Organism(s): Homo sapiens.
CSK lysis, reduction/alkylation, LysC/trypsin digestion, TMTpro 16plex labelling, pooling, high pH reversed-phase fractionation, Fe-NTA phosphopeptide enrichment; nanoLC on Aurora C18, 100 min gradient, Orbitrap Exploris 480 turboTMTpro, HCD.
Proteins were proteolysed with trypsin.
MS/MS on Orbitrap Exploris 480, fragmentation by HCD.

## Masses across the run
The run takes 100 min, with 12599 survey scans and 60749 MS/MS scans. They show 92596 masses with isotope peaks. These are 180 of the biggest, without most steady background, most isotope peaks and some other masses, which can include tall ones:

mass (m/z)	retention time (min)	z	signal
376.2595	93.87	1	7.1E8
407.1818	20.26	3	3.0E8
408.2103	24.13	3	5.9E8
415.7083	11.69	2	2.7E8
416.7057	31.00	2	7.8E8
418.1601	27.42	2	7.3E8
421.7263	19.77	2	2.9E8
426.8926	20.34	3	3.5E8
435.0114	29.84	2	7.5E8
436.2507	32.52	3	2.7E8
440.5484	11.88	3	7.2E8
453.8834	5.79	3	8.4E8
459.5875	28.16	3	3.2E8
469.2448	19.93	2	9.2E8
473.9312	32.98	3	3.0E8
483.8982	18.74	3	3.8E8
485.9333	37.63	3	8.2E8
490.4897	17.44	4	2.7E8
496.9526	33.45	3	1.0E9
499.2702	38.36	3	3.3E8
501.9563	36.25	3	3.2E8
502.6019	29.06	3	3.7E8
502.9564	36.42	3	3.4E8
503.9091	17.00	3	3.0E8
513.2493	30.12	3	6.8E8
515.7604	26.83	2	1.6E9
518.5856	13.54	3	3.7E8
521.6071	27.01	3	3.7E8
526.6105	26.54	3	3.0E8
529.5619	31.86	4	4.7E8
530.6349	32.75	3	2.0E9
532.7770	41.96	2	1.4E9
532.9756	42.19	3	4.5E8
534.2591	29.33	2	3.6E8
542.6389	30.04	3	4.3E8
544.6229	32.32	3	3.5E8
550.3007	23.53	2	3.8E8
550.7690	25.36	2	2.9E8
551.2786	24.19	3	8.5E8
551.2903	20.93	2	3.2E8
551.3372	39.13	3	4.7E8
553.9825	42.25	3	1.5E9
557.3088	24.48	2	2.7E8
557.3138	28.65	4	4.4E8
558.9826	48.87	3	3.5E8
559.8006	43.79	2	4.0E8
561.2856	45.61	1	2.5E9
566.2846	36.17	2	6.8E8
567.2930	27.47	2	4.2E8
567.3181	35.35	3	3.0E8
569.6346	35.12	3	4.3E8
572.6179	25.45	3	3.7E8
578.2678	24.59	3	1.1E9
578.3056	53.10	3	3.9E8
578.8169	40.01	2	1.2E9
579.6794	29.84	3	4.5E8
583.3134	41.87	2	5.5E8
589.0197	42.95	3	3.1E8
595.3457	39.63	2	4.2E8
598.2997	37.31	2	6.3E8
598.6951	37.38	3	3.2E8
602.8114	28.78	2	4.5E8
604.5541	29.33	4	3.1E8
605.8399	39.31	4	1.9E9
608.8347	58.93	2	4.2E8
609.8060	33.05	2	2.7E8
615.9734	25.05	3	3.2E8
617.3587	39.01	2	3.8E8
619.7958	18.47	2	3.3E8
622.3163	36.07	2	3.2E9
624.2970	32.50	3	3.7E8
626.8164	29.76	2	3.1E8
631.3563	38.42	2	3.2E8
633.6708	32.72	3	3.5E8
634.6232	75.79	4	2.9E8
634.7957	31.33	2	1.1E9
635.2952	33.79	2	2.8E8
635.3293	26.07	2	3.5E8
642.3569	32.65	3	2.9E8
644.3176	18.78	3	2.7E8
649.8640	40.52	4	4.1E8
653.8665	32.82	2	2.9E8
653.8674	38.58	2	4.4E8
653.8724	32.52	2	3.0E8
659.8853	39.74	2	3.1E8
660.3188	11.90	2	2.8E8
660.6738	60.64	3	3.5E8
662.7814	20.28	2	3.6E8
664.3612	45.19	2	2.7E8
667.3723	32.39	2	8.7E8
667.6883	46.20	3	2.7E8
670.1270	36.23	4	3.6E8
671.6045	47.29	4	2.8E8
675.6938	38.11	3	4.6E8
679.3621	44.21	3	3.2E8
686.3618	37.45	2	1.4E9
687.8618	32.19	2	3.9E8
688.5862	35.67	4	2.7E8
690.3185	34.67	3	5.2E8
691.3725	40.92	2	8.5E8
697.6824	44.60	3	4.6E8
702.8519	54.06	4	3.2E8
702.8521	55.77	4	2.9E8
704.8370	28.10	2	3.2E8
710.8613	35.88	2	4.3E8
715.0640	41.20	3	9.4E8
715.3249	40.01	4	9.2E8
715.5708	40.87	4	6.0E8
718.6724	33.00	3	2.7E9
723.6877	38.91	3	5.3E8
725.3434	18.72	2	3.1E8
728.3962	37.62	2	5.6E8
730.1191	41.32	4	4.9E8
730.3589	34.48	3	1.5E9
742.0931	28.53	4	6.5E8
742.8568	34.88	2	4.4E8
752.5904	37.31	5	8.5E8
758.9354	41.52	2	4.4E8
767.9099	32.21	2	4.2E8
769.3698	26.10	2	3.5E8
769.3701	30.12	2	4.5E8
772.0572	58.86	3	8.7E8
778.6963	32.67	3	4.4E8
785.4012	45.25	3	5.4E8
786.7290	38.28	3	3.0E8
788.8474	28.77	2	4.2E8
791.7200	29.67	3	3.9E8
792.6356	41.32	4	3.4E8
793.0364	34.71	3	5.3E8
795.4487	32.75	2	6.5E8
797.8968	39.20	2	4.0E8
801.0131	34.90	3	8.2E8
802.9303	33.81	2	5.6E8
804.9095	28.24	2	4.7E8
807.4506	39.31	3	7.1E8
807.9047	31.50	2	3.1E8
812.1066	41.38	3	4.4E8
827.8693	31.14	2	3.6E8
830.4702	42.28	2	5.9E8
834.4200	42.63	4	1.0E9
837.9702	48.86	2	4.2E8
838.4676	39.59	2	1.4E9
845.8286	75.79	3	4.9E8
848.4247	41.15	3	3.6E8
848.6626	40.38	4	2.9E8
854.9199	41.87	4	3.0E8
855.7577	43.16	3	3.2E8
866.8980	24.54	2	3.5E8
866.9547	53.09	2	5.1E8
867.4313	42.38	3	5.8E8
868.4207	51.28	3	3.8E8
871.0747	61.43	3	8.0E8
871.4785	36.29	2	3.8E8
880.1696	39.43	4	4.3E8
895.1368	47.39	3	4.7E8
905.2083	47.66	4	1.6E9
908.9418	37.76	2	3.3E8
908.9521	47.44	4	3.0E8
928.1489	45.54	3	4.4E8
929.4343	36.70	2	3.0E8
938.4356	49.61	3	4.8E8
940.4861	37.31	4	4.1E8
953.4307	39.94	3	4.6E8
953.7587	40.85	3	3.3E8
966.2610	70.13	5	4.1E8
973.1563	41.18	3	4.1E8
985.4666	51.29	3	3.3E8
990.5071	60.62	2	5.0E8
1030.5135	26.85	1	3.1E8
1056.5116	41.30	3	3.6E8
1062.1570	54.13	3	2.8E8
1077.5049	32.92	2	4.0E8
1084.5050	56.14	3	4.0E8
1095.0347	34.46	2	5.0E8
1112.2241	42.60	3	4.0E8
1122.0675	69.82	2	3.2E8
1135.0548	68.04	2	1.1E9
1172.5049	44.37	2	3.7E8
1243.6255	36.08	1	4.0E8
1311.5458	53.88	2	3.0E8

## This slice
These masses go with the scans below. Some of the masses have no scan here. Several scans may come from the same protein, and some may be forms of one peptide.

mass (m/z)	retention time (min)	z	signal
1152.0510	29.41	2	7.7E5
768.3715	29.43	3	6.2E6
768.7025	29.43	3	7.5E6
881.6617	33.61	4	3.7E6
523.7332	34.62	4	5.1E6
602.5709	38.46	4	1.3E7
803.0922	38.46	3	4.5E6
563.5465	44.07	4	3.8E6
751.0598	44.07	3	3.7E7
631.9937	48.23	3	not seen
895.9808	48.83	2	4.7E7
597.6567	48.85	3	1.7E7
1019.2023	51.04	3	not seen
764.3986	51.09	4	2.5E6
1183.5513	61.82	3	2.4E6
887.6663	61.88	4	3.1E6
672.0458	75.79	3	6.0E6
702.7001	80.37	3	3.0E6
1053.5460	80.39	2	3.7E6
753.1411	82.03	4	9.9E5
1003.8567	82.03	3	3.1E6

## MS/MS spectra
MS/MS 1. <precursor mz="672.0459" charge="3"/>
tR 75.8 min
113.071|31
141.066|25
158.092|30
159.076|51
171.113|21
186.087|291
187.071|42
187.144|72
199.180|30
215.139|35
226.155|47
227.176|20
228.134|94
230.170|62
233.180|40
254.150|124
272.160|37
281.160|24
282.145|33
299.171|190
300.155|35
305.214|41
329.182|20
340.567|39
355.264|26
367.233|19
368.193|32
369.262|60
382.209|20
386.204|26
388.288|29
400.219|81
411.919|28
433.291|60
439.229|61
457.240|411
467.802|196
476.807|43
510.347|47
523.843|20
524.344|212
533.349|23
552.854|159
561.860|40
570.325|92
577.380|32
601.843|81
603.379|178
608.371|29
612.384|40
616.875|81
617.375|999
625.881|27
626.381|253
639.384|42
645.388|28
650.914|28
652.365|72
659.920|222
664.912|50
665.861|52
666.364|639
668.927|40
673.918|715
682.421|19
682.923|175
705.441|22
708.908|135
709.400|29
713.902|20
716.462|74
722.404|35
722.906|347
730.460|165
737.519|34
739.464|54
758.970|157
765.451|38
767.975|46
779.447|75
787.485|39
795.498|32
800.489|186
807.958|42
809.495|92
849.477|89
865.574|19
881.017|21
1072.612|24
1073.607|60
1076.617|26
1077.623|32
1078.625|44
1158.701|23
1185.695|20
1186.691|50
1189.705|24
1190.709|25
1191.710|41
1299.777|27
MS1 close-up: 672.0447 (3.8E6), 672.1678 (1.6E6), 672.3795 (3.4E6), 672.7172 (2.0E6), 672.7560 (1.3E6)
Marked peaks: -
Best hit: no reliable match

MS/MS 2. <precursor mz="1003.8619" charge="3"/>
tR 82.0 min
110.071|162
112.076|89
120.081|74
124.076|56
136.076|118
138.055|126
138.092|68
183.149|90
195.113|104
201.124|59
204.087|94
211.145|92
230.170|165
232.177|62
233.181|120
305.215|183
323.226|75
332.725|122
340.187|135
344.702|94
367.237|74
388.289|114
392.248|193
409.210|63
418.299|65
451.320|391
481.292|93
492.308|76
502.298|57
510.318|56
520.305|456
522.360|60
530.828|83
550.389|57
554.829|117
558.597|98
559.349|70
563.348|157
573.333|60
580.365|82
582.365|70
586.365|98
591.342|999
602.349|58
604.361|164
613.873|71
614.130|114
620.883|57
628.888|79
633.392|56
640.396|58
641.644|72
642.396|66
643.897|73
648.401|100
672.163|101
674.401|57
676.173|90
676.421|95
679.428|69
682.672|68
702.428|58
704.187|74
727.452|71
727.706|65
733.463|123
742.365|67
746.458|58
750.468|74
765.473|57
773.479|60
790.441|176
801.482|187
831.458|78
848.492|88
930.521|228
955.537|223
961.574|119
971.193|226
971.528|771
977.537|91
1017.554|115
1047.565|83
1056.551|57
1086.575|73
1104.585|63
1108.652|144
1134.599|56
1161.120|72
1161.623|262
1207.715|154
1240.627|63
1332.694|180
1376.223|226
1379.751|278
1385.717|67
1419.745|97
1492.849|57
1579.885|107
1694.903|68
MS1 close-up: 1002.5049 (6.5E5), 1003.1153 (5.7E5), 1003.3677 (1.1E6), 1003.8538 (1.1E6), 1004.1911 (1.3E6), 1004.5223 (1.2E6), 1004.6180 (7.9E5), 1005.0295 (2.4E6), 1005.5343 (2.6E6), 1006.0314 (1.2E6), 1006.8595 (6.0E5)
Marked peaks: {"immonium F": 120.08, "PL-CO internal": 183.15, "SL internal": 201.12, "PL internal": 211.15, "intact tag": 305.22, "y3^2+": 332.73, "PLE internal": 340.19, "y4-H3PO4^2+": 367.24, "b1": 392.25, "y1": 451.32, "y6-H3PO4^2+": 481.29, "a2": 492.31, "b2-H2O": 502.30, "b2": 520.31, "y7-H3PO4^2+": 554.83, "a3": 563.35, "b3-H2O": 573.33, "b3": 591.34, "y8-H3PO4^2+": 604.36, "y4-H3PO4": 733.46, "y12-H3PO4^2+": 790.44, "b5": 801.48, "y5-H3PO4": 848.49, "b6": 930.52, "y6-H3PO4": 961.57, "precursor-H3PO4^3+": 971.19, "b7": 1017.55, "b8-H2O": 1086.58, "b8": 1104.59, "y7-H3PO4": 1108.65, "y19-H3PO4^2+": 1161.12, "y8-H3PO4": 1207.72, "b10": 1332.69, "y10-H3PO4": 1379.75, "y11-H3PO4": 1492.85, "y12-H3PO4": 1579.89, "y13-H3PO4": 1694.90}
Best hit: (+304.21)-SQAPLESSLDSLGDVFLDS(+79.97)GRK(+304.21), 90%
From: Nuclear mitotic apparatus protein 1 (NUMA1, Q14980)

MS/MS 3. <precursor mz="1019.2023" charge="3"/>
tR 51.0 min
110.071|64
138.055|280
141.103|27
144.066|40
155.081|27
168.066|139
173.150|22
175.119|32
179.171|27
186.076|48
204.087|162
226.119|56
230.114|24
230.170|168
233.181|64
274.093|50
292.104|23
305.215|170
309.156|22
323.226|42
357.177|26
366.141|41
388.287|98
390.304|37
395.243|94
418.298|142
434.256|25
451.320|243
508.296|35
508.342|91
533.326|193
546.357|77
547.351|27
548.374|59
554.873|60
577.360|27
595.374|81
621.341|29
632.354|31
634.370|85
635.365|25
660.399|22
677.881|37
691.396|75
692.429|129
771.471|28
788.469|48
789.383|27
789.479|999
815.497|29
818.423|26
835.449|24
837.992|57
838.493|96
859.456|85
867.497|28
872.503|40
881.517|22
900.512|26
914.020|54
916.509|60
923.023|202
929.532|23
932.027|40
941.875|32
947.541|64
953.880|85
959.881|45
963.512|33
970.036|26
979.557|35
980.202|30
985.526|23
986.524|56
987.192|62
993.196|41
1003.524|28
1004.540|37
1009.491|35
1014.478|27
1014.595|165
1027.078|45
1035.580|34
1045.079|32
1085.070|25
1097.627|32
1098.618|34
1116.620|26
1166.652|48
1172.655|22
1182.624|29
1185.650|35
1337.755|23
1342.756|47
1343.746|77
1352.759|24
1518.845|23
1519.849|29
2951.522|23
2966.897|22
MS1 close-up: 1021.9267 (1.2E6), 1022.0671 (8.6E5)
Marked peaks: {"GP internal": 155.08, "PQ internal": 226.12, "intact tag": 305.22, "a1": 390.30, "y5^2+": 395.24, "b1": 418.30, "y1": 451.32, "y2": 508.34, "b2": 533.33, "y3-H2O": 577.36, "y3": 595.37, "b3": 634.37, "b4": 691.40, "y4": 692.43, "y5-H2O": 771.47, "y5": 789.48, "b11-H3PO4^2+": 837.99, "b11-H3PO4^2+ isotope": 838.49, "y6-NH3": 900.51, "b6": 916.51, "b7-H2O": 985.53, "b7-H2O isotope": 986.52, "y7": 1014.60, "y8-H3PO4": 1097.63, "b8-H2O": 1098.62, "b8": 1116.62, "b9-H3PO4": 1185.65}
Best hit: (+304.21)-LDTGPQSLS(+79.97)GK(+304.21)ST(+79.97)PQPPSGK(+304.21) isolated at M+1, 80%; else (+304.21)-LDTGPQSLS(+79.97)GK(+304.21)S(+79.97)TPQPPSGK(+304.21) isolated at M+1, 10%; else (+304.21)-LDTGPQSLSGK(+304.21)S(+79.97)T(+79.97)PQPPSGK(+304.21) isolated at M+1, 5%
Localization is not certain.
From: General transcription factor IIF subunit 1 (GTF2F1, P35269)

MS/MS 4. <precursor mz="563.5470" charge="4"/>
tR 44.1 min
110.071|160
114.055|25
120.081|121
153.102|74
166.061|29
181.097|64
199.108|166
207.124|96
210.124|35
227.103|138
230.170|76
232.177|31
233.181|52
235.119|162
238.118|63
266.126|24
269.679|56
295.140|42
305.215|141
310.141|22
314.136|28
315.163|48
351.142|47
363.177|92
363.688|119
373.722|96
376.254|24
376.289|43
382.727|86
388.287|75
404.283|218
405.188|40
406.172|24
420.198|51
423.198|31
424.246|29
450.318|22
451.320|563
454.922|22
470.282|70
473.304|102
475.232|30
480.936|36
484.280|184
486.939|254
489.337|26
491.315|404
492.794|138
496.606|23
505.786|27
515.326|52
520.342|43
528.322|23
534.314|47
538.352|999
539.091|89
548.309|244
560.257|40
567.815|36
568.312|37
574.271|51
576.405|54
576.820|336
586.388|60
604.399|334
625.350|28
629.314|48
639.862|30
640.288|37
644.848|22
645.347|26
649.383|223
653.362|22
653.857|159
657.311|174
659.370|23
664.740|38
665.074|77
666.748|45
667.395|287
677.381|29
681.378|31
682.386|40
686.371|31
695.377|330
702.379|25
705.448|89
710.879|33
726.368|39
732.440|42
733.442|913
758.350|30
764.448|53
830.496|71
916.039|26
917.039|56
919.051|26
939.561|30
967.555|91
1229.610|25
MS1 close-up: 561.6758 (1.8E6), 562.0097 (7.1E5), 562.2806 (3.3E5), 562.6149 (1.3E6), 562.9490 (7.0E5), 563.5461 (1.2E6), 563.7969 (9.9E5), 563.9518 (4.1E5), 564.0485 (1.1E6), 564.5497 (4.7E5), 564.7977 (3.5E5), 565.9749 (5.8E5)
Marked peaks: {"immonium H": 110.07, "EP-CO internal": 199.11, "PH-CO internal": 207.12, "EP internal": 227.10, "PH internal": 235.12, "HQ internal": 266.13, "y2^2+": 269.68, "intact tag": 305.22, "PES internal": 314.14, "PHQ internal": 363.18, "y4-H2O^2+": 373.72, "a1": 376.29, "y4^2+": 382.73, "b1": 404.28, "PHQG internal": 420.20, "y5-H3PO4^2+": 424.25, "y1": 451.32, "b2-H2O": 473.30, "b6^2+": 484.28, "b2": 491.32, "y2-H2O": 520.34, "y2": 538.35, "b7^2+": 548.31, "b8-H2O^2+": 567.82, "b8-NH3^2+": 568.31, "PHQGPG internal": 574.27, "a3": 576.41, "b8^2+": 576.82, "b3-H2O": 586.39, "b3": 604.40, "b9^2+": 625.35, "b10-H2O^2+": 644.85, "b10-NH3^2+": 645.35, "y3-H2O": 649.38, "b10^2+": 653.86, "y3": 667.40, "b11-H3PO4^2+": 695.38, "a4": 705.45, "y11-H3PO4^2+": 710.88, "b4": 733.44, "y4": 764.45, "b5": 830.50, "a6": 939.56, "b6": 967.56}
Best hit: (+304.21)-VSLEPHQGPGT(+79.97)PESK(+304.21), 99%
From: Nuclear mitotic apparatus protein 1 (NUMA1, Q14980)

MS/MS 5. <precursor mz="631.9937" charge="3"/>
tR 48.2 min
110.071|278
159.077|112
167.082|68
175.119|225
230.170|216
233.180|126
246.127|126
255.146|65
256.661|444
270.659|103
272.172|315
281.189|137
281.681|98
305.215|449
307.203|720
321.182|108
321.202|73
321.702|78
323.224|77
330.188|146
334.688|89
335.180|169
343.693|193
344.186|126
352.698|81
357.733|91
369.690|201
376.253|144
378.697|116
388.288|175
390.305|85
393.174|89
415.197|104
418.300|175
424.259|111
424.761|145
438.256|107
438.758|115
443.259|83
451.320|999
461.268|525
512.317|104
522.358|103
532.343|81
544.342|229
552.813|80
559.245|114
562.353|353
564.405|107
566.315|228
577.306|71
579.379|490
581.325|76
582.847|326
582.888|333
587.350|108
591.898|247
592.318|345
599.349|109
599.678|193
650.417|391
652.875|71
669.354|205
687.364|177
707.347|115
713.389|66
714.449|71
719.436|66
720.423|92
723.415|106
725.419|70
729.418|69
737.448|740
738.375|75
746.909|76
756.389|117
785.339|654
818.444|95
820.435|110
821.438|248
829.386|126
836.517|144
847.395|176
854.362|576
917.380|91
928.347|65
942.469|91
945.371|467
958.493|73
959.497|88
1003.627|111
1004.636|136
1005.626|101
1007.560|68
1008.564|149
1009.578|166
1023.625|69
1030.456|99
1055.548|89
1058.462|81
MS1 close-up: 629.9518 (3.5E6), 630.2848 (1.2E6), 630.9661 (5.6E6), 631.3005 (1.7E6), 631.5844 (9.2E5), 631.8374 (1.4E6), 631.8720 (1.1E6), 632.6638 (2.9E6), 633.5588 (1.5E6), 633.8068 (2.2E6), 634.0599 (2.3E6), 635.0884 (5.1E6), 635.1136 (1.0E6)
Marked peaks: {"y2-NH3^2+": 281.68, "intact tag": 305.22, "y1": 451.32, "b2-H3PO4": 461.27, "b2": 559.25, "y2-NH3": 562.35, "y2": 579.38, "y3": 650.42, "b4-H3PO4": 687.36, "y4-H2O": 719.44, "y4-NH3": 720.42, "y4": 737.45, "b4": 785.34, "y5": 836.52, "b5-H3PO4": 847.40, "a5": 917.38, "b5": 945.37, "a6": 1030.46, "b6": 1058.46}
Best hit: (+304.21)-SS(+79.97)PEC(+57.02)LVSAQK(+304.21), 85%; else (+304.21)-S(+79.97)SPEC(+57.02)LVSAQK(+304.21), 10%
Localization is not certain.
From: Nuclear mitotic apparatus protein 1 (NUMA1, Q14980)

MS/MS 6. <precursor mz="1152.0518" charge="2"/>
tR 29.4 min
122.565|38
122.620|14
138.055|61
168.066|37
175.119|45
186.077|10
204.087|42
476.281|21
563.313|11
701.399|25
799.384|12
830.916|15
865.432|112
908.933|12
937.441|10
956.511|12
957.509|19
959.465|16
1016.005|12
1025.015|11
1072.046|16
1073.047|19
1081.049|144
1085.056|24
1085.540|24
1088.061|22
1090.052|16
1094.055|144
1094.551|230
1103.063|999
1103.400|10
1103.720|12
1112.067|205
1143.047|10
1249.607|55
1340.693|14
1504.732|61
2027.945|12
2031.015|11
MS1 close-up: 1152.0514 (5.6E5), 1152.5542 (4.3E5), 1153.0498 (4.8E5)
Marked peaks: {"y1": 175.12, "b2": 476.28, "y5": 563.31, "b4-H3PO4": 701.40, "b4": 799.38, "y17^2+": 830.92, "y9": 865.43, "b17-H3PO4^2+": 908.93, "b7-H3PO4": 956.51, "b18-H3PO4^2+": 959.47, "b19-H3PO4^2+": 1016.01, "precursor-H3PO4^2+": 1103.06, "precursor-H2O^2+": 1143.05, "y13": 1249.61, "b11-H3PO4": 1340.69, "y16": 1504.73, "b19-H3PO4": 2031.02}
Best hit: (+304.21)-GNS(+79.97)RPGTPSAEGGSTSSTLR, 90%
From: General transcription factor IIF subunit 1 (GTF2F1, P35269)

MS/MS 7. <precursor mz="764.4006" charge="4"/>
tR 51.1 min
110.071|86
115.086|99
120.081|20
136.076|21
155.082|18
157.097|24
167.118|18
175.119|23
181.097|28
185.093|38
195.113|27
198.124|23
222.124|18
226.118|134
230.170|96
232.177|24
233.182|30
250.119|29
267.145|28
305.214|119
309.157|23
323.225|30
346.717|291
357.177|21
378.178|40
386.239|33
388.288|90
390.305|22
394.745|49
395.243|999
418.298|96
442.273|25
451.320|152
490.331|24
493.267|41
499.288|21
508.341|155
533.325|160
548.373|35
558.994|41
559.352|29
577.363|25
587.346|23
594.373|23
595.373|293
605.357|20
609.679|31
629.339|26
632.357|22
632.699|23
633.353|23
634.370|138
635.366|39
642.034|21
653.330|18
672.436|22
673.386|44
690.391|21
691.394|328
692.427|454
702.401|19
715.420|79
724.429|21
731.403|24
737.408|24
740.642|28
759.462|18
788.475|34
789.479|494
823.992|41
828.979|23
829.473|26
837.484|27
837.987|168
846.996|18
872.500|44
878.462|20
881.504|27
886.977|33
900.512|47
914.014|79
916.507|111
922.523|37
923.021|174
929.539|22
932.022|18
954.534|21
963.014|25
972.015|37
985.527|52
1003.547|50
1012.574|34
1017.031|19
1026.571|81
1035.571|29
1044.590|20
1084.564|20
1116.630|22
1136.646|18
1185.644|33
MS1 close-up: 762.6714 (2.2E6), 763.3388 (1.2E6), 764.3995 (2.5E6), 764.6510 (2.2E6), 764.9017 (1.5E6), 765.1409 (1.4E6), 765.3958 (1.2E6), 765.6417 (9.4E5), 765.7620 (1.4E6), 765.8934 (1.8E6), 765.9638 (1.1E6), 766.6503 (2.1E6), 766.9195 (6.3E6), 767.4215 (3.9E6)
Marked peaks: {"GP internal": 155.08, "PS-CO internal": 157.10, "PP-CO internal": 167.12, "PS internal": 185.09, "PP internal": 195.11, "PQ-CO internal": 198.12, "PQ internal": 226.12, "intact tag": 305.21, "y4^2+": 346.72, "y5-H2O^2+": 386.24, "a1": 390.31, "y5^2+": 395.24, "b1": 418.30, "y1": 451.32, "y2-H2O": 490.33, "y7-NH3^2+": 499.29, "y2": 508.34, "b2": 533.33, "y3-H2O": 577.36, "y3": 595.37, "b3": 634.37, "b4-H2O": 673.39, "b4": 691.39, "y4": 692.43, "y5": 789.48, "b11-H3PO4^2+": 837.99, "b11-NH3^2+": 878.46, "b12-H3PO4^2+": 881.50, "b11^2+": 886.98, "y6-NH3": 900.51, "b6": 916.51, "b13-H3PO4^2+": 972.02, "b7-H2O": 985.53, "b15-H3PO4^2+": 1084.56, "b8": 1116.63, "b9-H3PO4": 1185.64}
Best hit: (+304.21)-LDTGPQSLS(+79.97)GK(+304.21)ST(+79.97)PQPPSGK(+304.21), 50%; else (+304.21)-LDTGPQS(+79.97)LSGK(+304.21)ST(+79.97)PQPPSGK(+304.21), 30%; else (+304.21)-LDTGPQSLS(+79.97)GK(+304.21)S(+79.97)TPQPPSGK(+304.21), 10%
Localization is not certain.
From: General transcription factor IIF subunit 1 (GTF2F1, P35269)

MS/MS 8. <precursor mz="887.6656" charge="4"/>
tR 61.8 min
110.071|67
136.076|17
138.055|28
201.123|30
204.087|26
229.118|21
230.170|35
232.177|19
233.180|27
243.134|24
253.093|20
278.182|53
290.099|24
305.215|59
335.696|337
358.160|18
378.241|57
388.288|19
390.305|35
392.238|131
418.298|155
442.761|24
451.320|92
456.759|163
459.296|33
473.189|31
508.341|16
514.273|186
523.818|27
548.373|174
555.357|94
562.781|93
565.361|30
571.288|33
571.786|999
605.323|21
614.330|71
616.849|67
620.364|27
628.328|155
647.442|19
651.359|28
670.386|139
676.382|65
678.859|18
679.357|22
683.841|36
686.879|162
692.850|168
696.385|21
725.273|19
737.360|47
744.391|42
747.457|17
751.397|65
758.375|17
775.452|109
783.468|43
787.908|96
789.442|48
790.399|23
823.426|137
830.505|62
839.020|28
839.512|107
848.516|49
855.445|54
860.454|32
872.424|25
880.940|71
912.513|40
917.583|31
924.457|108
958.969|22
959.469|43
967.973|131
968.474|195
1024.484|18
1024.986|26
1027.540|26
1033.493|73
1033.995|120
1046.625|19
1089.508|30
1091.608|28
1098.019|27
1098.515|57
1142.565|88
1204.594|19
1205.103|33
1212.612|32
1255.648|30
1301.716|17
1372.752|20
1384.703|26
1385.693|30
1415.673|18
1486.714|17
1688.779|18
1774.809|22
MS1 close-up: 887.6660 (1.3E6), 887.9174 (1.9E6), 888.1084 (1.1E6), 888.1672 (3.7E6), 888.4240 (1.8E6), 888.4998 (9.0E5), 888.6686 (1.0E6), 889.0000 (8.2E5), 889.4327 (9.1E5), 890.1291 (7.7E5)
Marked peaks: {"immonium H": 110.07, "DL-CO internal": 201.12, "DL internal": 229.12, "LE internal": 243.13, "HD internal": 253.09, "b2^2+": 278.18, "SSD internal": 290.10, "intact tag": 305.22, "b3^2+": 335.70, "DLE internal": 358.16, "a1": 390.31, "b4^2+": 392.24, "b1": 418.30, "y1": 451.32, "b5^2+": 456.76, "y6^2+": 459.30, "DLED internal": 473.19, "b6^2+": 514.27, "y7^2+": 523.82, "y2": 548.37, "b2": 555.36, "b7-H2O^2+": 562.78, "b7^2+": 571.79, "y9^2+": 616.85, "b8^2+": 628.33, "y3": 647.44, "y10-H3PO4^2+": 651.36, "b3": 670.39, "b9-H2O^2+": 683.84, "y11-H3PO4^2+": 686.88, "b9^2+": 692.85, "y12-H3PO4^2+": 744.39, "b10^2+": 758.38, "b4": 783.47, "y13-H3PO4^2+": 787.91, "y14-H3PO4^2+": 823.43, "y14^2+": 872.42, "y15-H3PO4^2+": 880.94, "b5": 912.51, "y6": 917.58, "y16-H3PO4^2+": 924.46, "y17-H3PO4^2+": 967.97, "y17-H3PO4^2+ isotope": 968.47, "b6": 1027.54, "y18-H3PO4^2+": 1033.49, "y18-H3PO4^2+ isotope": 1034.00, "y7": 1046.63, "y19-H3PO4^2+": 1098.02, "y19-H3PO4^2+ isotope": 1098.52, "b7": 1142.57, "b8": 1255.65, "y10-H3PO4": 1301.72, "y11-H3PO4": 1372.75, "b9": 1384.70}
Best hit: (+304.21)-IHDLEDDLEMSSDASDAS(+79.97)GEEGGRVPK(+304.21), 99%
From: General transcription factor IIF subunit 1 (GTF2F1, P35269)

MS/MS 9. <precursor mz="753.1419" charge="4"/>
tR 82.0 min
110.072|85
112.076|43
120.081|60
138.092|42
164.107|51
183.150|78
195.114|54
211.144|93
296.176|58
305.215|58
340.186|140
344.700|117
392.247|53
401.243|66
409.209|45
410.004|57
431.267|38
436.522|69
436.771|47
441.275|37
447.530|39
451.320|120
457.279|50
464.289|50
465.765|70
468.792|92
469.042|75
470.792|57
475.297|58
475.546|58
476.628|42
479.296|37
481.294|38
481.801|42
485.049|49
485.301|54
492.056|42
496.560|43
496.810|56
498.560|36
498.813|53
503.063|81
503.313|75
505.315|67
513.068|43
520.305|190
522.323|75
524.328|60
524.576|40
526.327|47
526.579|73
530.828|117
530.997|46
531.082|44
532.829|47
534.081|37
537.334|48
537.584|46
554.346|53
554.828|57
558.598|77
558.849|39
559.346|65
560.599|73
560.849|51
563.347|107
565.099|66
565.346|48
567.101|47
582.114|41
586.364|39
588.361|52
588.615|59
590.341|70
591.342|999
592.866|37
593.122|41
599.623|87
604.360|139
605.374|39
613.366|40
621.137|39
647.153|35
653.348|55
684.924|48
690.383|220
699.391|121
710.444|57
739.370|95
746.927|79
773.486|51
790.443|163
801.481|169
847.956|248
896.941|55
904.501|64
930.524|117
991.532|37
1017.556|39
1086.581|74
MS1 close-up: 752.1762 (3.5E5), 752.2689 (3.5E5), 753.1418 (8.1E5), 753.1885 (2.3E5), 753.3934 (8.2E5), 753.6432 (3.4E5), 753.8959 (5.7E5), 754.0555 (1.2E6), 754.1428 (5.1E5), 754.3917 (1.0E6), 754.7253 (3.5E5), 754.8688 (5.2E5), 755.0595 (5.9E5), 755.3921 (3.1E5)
Same neutral mass as scan 2, at another charge and at about the same time. Shared peaks include that scan's b1, b2, b3, b5, b6, b7 and y1.
Marked peaks: {"immonium F": 120.08, "PL-CO internal": 183.15, "PL internal": 211.14, "intact tag": 305.22, "PLE internal": 340.19, "b1": 392.25, "y1": 451.32, "y6-H3PO4^2+": 481.29, "b2": 520.31, "y7-H3PO4^2+": 554.83, "a3": 563.35, "b3": 591.34, "y8-H3PO4^2+": 604.36, "y8^2+": 653.35, "y10-H3PO4^2+": 690.38, "y10^2+": 739.37, "y11-H3PO4^2+": 746.93, "a5": 773.49, "y12-H3PO4^2+": 790.44, "b5": 801.48, "y13-H3PO4^2+": 847.96, "y13^2+": 896.94, "y14-H3PO4^2+": 904.50, "b6": 930.52, "y16-H3PO4^2+": 991.53, "b7": 1017.56, "b8-H2O": 1086.58}
Best hit: (+304.21)-SQAPLESSLDSLGDVFLDS(+79.97)GRK(+304.21), 99%
From: Nuclear mitotic apparatus protein 1 (NUMA1, Q14980)

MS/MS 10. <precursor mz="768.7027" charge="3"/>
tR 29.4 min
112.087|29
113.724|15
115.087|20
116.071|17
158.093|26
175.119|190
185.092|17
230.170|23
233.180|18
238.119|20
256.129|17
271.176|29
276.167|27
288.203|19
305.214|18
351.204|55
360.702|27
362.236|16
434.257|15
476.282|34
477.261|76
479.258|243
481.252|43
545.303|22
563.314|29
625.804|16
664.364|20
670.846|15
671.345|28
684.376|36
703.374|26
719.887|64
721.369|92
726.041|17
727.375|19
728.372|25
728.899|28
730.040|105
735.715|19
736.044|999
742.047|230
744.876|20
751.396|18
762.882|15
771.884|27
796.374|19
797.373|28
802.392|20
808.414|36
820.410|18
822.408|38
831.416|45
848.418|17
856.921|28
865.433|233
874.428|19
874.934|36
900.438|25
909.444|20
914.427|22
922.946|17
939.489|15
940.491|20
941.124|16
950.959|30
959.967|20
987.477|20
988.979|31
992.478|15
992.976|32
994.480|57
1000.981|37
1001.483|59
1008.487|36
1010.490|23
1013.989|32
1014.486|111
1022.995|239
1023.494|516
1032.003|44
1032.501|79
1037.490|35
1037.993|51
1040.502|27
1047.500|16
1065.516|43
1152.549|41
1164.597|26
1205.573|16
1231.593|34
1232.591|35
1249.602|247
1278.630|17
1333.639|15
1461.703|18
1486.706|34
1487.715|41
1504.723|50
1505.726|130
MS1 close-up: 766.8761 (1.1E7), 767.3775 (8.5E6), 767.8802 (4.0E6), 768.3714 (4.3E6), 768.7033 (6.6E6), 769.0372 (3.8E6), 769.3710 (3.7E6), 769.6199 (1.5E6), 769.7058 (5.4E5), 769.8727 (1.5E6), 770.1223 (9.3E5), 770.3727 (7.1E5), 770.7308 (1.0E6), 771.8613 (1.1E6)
Compared with scan 6, this peptide measures about 1.00 Da heavier. Shared peaks include scan 6's y1, y5, y9, y13 and y16.
Marked peaks: {"immonium R-NH3": 112.09, "y1-NH3": 158.09, "y1": 175.12, "PS internal": 185.09, "PGT-H2O internal": 238.12, "PGT internal": 256.13, "y2-NH3": 271.18, "y2": 288.20, "intact tag": 305.21, "b1": 362.24, "y4": 476.28, "b2": 477.26, "b7-H3PO4^2+": 479.26, "y5-H2O": 545.30, "y5": 563.31, "y6": 664.36, "b11-H3PO4^2+": 671.35, "precursor-H3PO4^3+": 736.04, "y7": 751.40, "y8": 808.41, "b15-H3PO4^2+": 822.41, "y9-NH3": 848.42, "y9": 865.43, "y19-H3PO4^2+": 922.95, "y10": 994.48, "y11-H2O": 1047.50, "y11": 1065.52, "precursor^2+": 1152.55, "y13-H2O": 1231.59, "y13-H2O isotope": 1232.59, "y13": 1249.60, "y16-H2O": 1486.71, "y16-H2O isotope": 1487.72, "y16": 1504.72}
Best hit: (+304.21)-GN(+0.98)S(+79.97)RPGTPSAEGGSTSSTLR, 80%; else (+304.21)-GNS(+79.97)RPGTPSAEGGSTSSTLR isolated at M+1, 5%
The extra dalton could be deamidation or an isotope peak.
From: General transcription factor IIF subunit 1 (GTF2F1, P35269)

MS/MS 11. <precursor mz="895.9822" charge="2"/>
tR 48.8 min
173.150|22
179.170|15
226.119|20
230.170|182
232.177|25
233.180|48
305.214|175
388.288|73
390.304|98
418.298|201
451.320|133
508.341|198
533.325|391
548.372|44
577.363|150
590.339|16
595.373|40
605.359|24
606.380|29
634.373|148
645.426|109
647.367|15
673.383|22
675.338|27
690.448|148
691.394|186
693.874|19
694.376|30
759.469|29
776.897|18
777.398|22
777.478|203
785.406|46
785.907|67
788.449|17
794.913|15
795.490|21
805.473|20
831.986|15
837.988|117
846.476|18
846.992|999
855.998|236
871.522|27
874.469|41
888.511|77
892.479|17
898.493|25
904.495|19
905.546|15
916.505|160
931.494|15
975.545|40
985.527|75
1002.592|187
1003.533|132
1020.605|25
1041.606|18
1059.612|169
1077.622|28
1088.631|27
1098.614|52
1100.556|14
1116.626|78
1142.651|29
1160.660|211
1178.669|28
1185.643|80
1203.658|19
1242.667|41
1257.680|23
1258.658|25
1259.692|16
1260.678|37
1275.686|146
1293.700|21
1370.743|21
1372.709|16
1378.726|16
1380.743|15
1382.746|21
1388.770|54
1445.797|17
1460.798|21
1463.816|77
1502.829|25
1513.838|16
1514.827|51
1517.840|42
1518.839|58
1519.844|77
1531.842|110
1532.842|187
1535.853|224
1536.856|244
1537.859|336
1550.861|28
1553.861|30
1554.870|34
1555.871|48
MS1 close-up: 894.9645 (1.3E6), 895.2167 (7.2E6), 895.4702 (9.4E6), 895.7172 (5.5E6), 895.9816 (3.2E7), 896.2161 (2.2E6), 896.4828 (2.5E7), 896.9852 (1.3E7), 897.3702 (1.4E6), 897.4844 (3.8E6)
Marked peaks: {"PQ internal": 226.12, "intact tag": 305.21, "a1": 390.30, "b1": 418.30, "y1": 451.32, "y2": 508.34, "b2": 533.33, "y3-H3PO4": 577.36, "a3": 606.38, "b3": 634.37, "b4-H2O": 673.38, "y3": 675.34, "y4-H3PO4": 690.45, "b4": 691.39, "y5-H3PO4": 777.48, "b5": 788.45, "precursor-H3PO4^2+": 846.99, "a6": 888.51, "b6-H2O": 898.49, "y6-H3PO4": 905.55, "b6": 916.51, "a7": 975.55, "b7-H2O": 985.53, "y7-H3PO4": 1002.59, "b7": 1003.53, "y8-H3PO4": 1059.61, "a8": 1088.63, "b8-H2O": 1098.61, "b8": 1116.63, "y9-H3PO4": 1160.66, "b9-H3PO4": 1185.64, "b10-H3PO4": 1242.67, "y10-H3PO4": 1275.69}
Best hit: (+304.21)-LDTGPQSLS(+79.97)GK(+304.21), 99%
From: General transcription factor IIF subunit 1 (GTF2F1, P35269)

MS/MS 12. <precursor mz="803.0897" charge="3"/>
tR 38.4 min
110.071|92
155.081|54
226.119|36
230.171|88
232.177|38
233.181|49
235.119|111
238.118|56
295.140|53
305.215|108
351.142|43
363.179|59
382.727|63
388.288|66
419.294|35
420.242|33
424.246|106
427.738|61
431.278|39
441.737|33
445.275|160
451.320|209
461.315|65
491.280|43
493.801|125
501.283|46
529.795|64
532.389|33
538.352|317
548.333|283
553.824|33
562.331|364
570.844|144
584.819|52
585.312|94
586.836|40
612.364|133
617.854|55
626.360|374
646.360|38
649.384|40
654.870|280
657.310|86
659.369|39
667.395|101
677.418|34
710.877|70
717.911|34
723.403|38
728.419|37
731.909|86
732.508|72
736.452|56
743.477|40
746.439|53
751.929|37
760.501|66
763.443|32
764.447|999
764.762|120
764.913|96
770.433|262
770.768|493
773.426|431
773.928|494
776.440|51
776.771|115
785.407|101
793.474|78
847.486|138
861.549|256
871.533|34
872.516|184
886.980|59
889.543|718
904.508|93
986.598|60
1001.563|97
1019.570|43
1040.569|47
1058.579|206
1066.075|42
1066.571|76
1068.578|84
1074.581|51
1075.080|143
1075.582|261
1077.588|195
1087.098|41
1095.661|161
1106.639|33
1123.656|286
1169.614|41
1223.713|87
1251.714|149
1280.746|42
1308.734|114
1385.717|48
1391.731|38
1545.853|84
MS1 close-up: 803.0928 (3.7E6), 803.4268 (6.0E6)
Compared with scan 4, the neutral mass is about 156.09 Da heavier. Recurring here: scan 4's y1, y2, y3, y4 and y4^2+. Moved by the same mass, divided by the ion's charge: that scan's b3 to 760.50 (b4 here), b4 to 889.54 (b5 here), b5 to 986.60 (b6 here), b6 to 1123.66 (b7 here), b6^2+ to 562.33 (b7^2+ here).
Marked peaks: {"immonium H": 110.07, "GP internal": 155.08, "PH internal": 235.12, "intact tag": 305.22, "PHQ internal": 363.18, "y4^2+": 382.73, "y5-H3PO4^2+": 424.25, "b5^2+": 445.28, "y1": 451.32, "b1": 461.32, "b6^2+": 493.80, "y7-H3PO4^2+": 501.28, "y8-H3PO4^2+": 529.80, "a2": 532.39, "y2": 538.35, "b7^2+": 562.33, "b8^2+": 626.36, "b9-NH3^2+": 646.36, "y3-H2O": 649.38, "b9^2+": 654.87, "y3": 667.40, "y11-H3PO4^2+": 710.88, "b11^2+": 731.91, "a4": 732.51, "b4-NH3": 743.48, "y4-H2O": 746.44, "b4": 760.50, "y4": 764.45, "precursor-H3PO4^3+": 770.43, "precursor-H3PO4^3+ isotope": 770.77, "b12-H3PO4^2+": 773.43, "b12-H3PO4^2+ isotope": 773.93, "y5-H3PO4": 847.49, "a5": 861.55, "b5-H2O": 871.53, "b5-NH3": 872.52, "b5": 889.54, "y6-H3PO4": 904.51, "b6": 986.60, "y7-H3PO4": 1001.56, "y8-H3PO4": 1058.58, "a7": 1095.66, "b7": 1123.66, "a8": 1223.71, "b8": 1251.71, "a9": 1280.75, "b9": 1308.73, "b12-H3PO4": 1545.85}
Best hit: (+304.21)-RVSLEPHQGPGT(+79.97)PESK(+304.21), 99%
From: Nuclear mitotic apparatus protein 1 (NUMA1, Q14980)

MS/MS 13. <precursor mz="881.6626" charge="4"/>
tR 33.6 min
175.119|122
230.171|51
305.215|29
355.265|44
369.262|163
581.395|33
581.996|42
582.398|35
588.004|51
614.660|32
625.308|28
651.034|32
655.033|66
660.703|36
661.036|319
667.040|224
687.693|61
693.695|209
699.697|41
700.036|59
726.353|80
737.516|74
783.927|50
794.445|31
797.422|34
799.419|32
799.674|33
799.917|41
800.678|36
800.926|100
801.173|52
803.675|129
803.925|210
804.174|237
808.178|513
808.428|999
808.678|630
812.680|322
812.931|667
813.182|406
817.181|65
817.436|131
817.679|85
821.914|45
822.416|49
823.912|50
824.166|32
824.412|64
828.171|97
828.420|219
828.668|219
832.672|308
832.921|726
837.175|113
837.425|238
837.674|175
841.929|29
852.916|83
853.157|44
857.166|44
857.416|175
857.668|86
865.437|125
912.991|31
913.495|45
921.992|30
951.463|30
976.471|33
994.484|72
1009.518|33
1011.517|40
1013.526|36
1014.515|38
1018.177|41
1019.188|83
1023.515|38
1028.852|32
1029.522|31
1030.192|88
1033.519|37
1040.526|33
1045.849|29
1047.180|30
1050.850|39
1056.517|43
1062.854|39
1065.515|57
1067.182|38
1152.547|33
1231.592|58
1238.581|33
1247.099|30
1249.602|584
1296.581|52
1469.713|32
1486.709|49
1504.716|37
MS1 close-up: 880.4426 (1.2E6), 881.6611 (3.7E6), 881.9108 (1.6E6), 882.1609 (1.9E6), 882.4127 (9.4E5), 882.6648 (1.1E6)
Marked peaks: {"y1": 175.12, "intact tag": 305.22, "b1^2+": 369.26, "y13^2+": 625.31, "b1": 737.52, "b10-H3PO4^2+": 799.92, "y23^3+": 803.68, "y17-H3PO4^2+": 821.91, "y17-H3PO4^2+ isotope": 822.42, "precursor-H3PO4^4+": 857.17, "precursor-H3PO4^4+ isotope": 857.42, "precursor-H3PO4^4+ 2nd isotope": 857.67, "y9": 865.44, "y10-H2O": 976.47, "y10": 994.48, "y11": 1065.52, "y12": 1152.55, "y13-H2O": 1231.59, "y13": 1249.60, "y16-H3PO4": 1486.71}
Best hit: (+304.21)-K(+304.21)PS(+79.97)GGSS(+79.97)RGNSRPGT(+79.97)PSAEGGSTSSTLR, 30%; else (+304.21)-K(+304.21)PS(+79.97)GGS(+79.97)SRGNSRPGT(+79.97)PSAEGGSTSSTLR, 25%; else (+304.21)-K(+304.21)PSGGS(+79.97)S(+79.97)RGNSRPGT(+79.97)PSAEGGSTSSTLR, 15%; else (+304.21)-K(+304.21)PS(+79.97)GGSS(+79.97)RGNS(+79.97)RPGTPSAEGGSTSSTLR, 5%
Localization is not certain.
From: General transcription factor IIF subunit 1 (GTF2F1, P35269), if the peptide is right

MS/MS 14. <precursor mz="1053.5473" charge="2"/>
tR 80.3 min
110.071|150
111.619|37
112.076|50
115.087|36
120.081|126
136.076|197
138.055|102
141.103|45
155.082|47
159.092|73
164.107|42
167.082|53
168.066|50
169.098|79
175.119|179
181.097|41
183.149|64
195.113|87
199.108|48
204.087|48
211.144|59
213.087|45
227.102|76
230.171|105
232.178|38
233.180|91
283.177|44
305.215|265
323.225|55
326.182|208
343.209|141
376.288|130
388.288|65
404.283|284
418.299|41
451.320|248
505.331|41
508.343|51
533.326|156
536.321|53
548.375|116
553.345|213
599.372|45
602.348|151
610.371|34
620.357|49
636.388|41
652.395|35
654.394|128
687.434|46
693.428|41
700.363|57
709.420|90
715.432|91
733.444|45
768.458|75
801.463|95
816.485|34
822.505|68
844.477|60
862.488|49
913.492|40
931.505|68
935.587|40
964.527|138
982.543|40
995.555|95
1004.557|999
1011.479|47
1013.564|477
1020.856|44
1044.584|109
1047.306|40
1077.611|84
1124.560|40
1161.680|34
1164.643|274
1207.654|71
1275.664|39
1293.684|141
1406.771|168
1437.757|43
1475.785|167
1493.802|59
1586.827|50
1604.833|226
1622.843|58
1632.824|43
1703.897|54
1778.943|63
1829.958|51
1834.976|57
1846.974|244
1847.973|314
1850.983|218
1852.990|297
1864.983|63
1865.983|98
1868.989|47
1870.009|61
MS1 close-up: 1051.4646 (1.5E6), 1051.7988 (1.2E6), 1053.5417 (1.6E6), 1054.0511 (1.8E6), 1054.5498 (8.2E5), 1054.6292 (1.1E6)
Marked peaks: {"immonium F": 120.08, "immonium Y": 136.08, "PA-CO internal": 141.10, "PA internal": 169.10, "y1": 175.12, "TP-H2O internal": 181.10, "PI-CO internal": 183.15, "TP internal": 199.11, "PI internal": 211.14, "intact tag": 305.22, "y3-NH3": 326.18, "y3": 343.21, "a1": 376.29, "b1": 404.28, "a2": 505.33, "b2": 533.33, "y5-NH3": 536.32, "y5": 553.35, "b3-H3PO4": 602.35, "y6-H2O": 636.39, "y6": 654.39, "b4-H3PO4": 715.43, "y7": 801.46, "b5-H3PO4": 844.48, "b6-H3PO4": 931.51, "y8": 964.53, "precursor-H3PO4^2+": 1004.56, "b6-H2O": 1011.48, "b7-H3PO4": 1044.58, "y9": 1077.61, "b7-H2O": 1124.56, "y10": 1164.64, "b8-H3PO4": 1207.65, "y11-H2O": 1275.66, "y11": 1293.68, "y12": 1406.77, "y13-H3PO4": 1475.79, "y14-H3PO4": 1604.83}
Best hit: (+304.21)-VES(+79.97)LESLYFTPIPAR, 99%
From: Nuclear mitotic apparatus protein 1 (NUMA1, Q14980)

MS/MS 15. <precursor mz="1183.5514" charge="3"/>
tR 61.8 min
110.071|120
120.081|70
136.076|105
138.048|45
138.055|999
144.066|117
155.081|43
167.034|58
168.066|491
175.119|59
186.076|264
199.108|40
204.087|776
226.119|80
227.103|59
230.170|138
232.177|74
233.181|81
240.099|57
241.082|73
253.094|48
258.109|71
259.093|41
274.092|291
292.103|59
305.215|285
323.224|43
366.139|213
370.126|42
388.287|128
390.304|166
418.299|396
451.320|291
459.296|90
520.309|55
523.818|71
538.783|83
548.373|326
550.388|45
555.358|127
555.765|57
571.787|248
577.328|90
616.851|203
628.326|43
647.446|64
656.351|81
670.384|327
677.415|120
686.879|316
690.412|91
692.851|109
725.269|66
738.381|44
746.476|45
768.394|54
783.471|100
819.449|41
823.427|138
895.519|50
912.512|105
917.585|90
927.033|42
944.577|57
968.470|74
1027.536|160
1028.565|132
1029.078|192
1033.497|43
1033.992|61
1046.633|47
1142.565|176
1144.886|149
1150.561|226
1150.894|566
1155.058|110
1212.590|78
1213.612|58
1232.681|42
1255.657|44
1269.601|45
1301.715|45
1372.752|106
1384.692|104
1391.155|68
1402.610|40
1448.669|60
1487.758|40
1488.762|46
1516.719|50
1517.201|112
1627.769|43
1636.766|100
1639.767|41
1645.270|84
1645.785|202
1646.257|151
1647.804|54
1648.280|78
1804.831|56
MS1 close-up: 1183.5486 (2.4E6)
Marked peaks: {"immonium H": 110.07, "intact tag": 305.22, "a1": 390.30, "b1": 418.30, "y1": 451.32, "y6^2+": 459.30, "y7^2+": 523.82, "y2": 548.37, "b2": 555.36, "b7^2+": 571.79, "y9^2+": 616.85, "b8^2+": 628.33, "y3": 647.45, "b3": 670.38, "y11-H3PO4^2+": 686.88, "b9^2+": 692.85, "b4": 783.47, "y14-H3PO4^2+": 823.43, "b5": 912.51, "y6": 917.59, "b6": 1027.54, "y18-H3PO4^2+": 1033.50, "y18-H3PO4^2+ isotope": 1033.99, "y7": 1046.63, "b7": 1142.57, "precursor-H3PO4^3+": 1150.56, "precursor-H3PO4^3+ isotope": 1150.89, "b8": 1255.66, "y10-H3PO4": 1301.72, "y11-H3PO4": 1372.75, "b9": 1384.69, "b13": 1804.83}
Best hit: (+304.21)-IHDLEDDLEMSSDASDAS(+79.97)GEEGGRVPK(+304.21) isolated at M+1, 99%
From: General transcription factor IIF subunit 1 (GTF2F1, P35269)

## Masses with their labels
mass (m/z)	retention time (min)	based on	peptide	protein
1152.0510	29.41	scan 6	(+304.21)-GNS(+79.97)RPGTPSAEGGSTSSTLR	GTF2F1
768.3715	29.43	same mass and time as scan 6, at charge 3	(+304.21)-GNS(+79.97)RPGTPSAEGGSTSSTLR	GTF2F1
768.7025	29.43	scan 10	(+304.21)-GN(+0.98)S(+79.97)RPGTPSAEGGSTSSTLR (uncertain)	GTF2F1
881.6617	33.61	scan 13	(+304.21)-K(+304.21)PS(+79.97)GGSS(+79.97)RGNSRPGT(+79.97)PSAEGGSTSSTLR (only a guess)	GTF2F1, if the peptide is right
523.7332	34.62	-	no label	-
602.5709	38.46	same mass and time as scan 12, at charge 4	(+304.21)-RVSLEPHQGPGT(+79.97)PESK(+304.21)	NUMA1
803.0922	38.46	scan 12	(+304.21)-RVSLEPHQGPGT(+79.97)PESK(+304.21)	NUMA1
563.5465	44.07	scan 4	(+304.21)-VSLEPHQGPGT(+79.97)PESK(+304.21)	NUMA1
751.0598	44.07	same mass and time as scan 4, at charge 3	(+304.21)-VSLEPHQGPGT(+79.97)PESK(+304.21)	NUMA1
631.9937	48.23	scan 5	(+304.21)-SS(+79.97)PEC(+57.02)LVSAQK(+304.21) (site uncertain)	NUMA1
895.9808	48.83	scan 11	(+304.21)-LDTGPQSLS(+79.97)GK(+304.21)	GTF2F1
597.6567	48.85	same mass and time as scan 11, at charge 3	(+304.21)-LDTGPQSLS(+79.97)GK(+304.21)	GTF2F1
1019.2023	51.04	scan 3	(+304.21)-LDTGPQSLS(+79.97)GK(+304.21)ST(+79.97)PQPPSGK(+304.21) isolated at M+1 (site uncertain)	GTF2F1
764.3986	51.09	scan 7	(+304.21)-LDTGPQSLS(+79.97)GK(+304.21)ST(+79.97)PQPPSGK(+304.21) (site uncertain)	GTF2F1
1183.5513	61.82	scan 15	(+304.21)-IHDLEDDLEMSSDASDAS(+79.97)GEEGGRVPK(+304.21) isolated at M+1	GTF2F1
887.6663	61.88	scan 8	(+304.21)-IHDLEDDLEMSSDASDAS(+79.97)GEEGGRVPK(+304.21)	GTF2F1
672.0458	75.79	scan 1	no label	-
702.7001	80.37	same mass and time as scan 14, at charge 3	(+304.21)-VES(+79.97)LESLYFTPIPAR	NUMA1
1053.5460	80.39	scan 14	(+304.21)-VES(+79.97)LESLYFTPIPAR	NUMA1
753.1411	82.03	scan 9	(+304.21)-SQAPLESSLDSLGDVFLDS(+79.97)GRK(+304.21)	NUMA1
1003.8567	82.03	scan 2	(+304.21)-SQAPLESSLDSLGDVFLDS(+79.97)GRK(+304.21)	NUMA1

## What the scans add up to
- Scans 2, 4, 5, 9, 12 and 14: 5 peptides of Nuclear mitotic apparatus protein 1 (NUMA1, Q14980). These scans cover residues 76-86, 1767-1803 and 1989-2004 of its 2115 residues.
- Scans 3, 6, 7, 8, 10, 11 and 15: 4 peptides of General transcription factor IIF subunit 1 (GTF2F1, P35269). These scans cover residues 207-233, 383-402 and 425-444 of its 517 residues. Scan 13 may belong here too.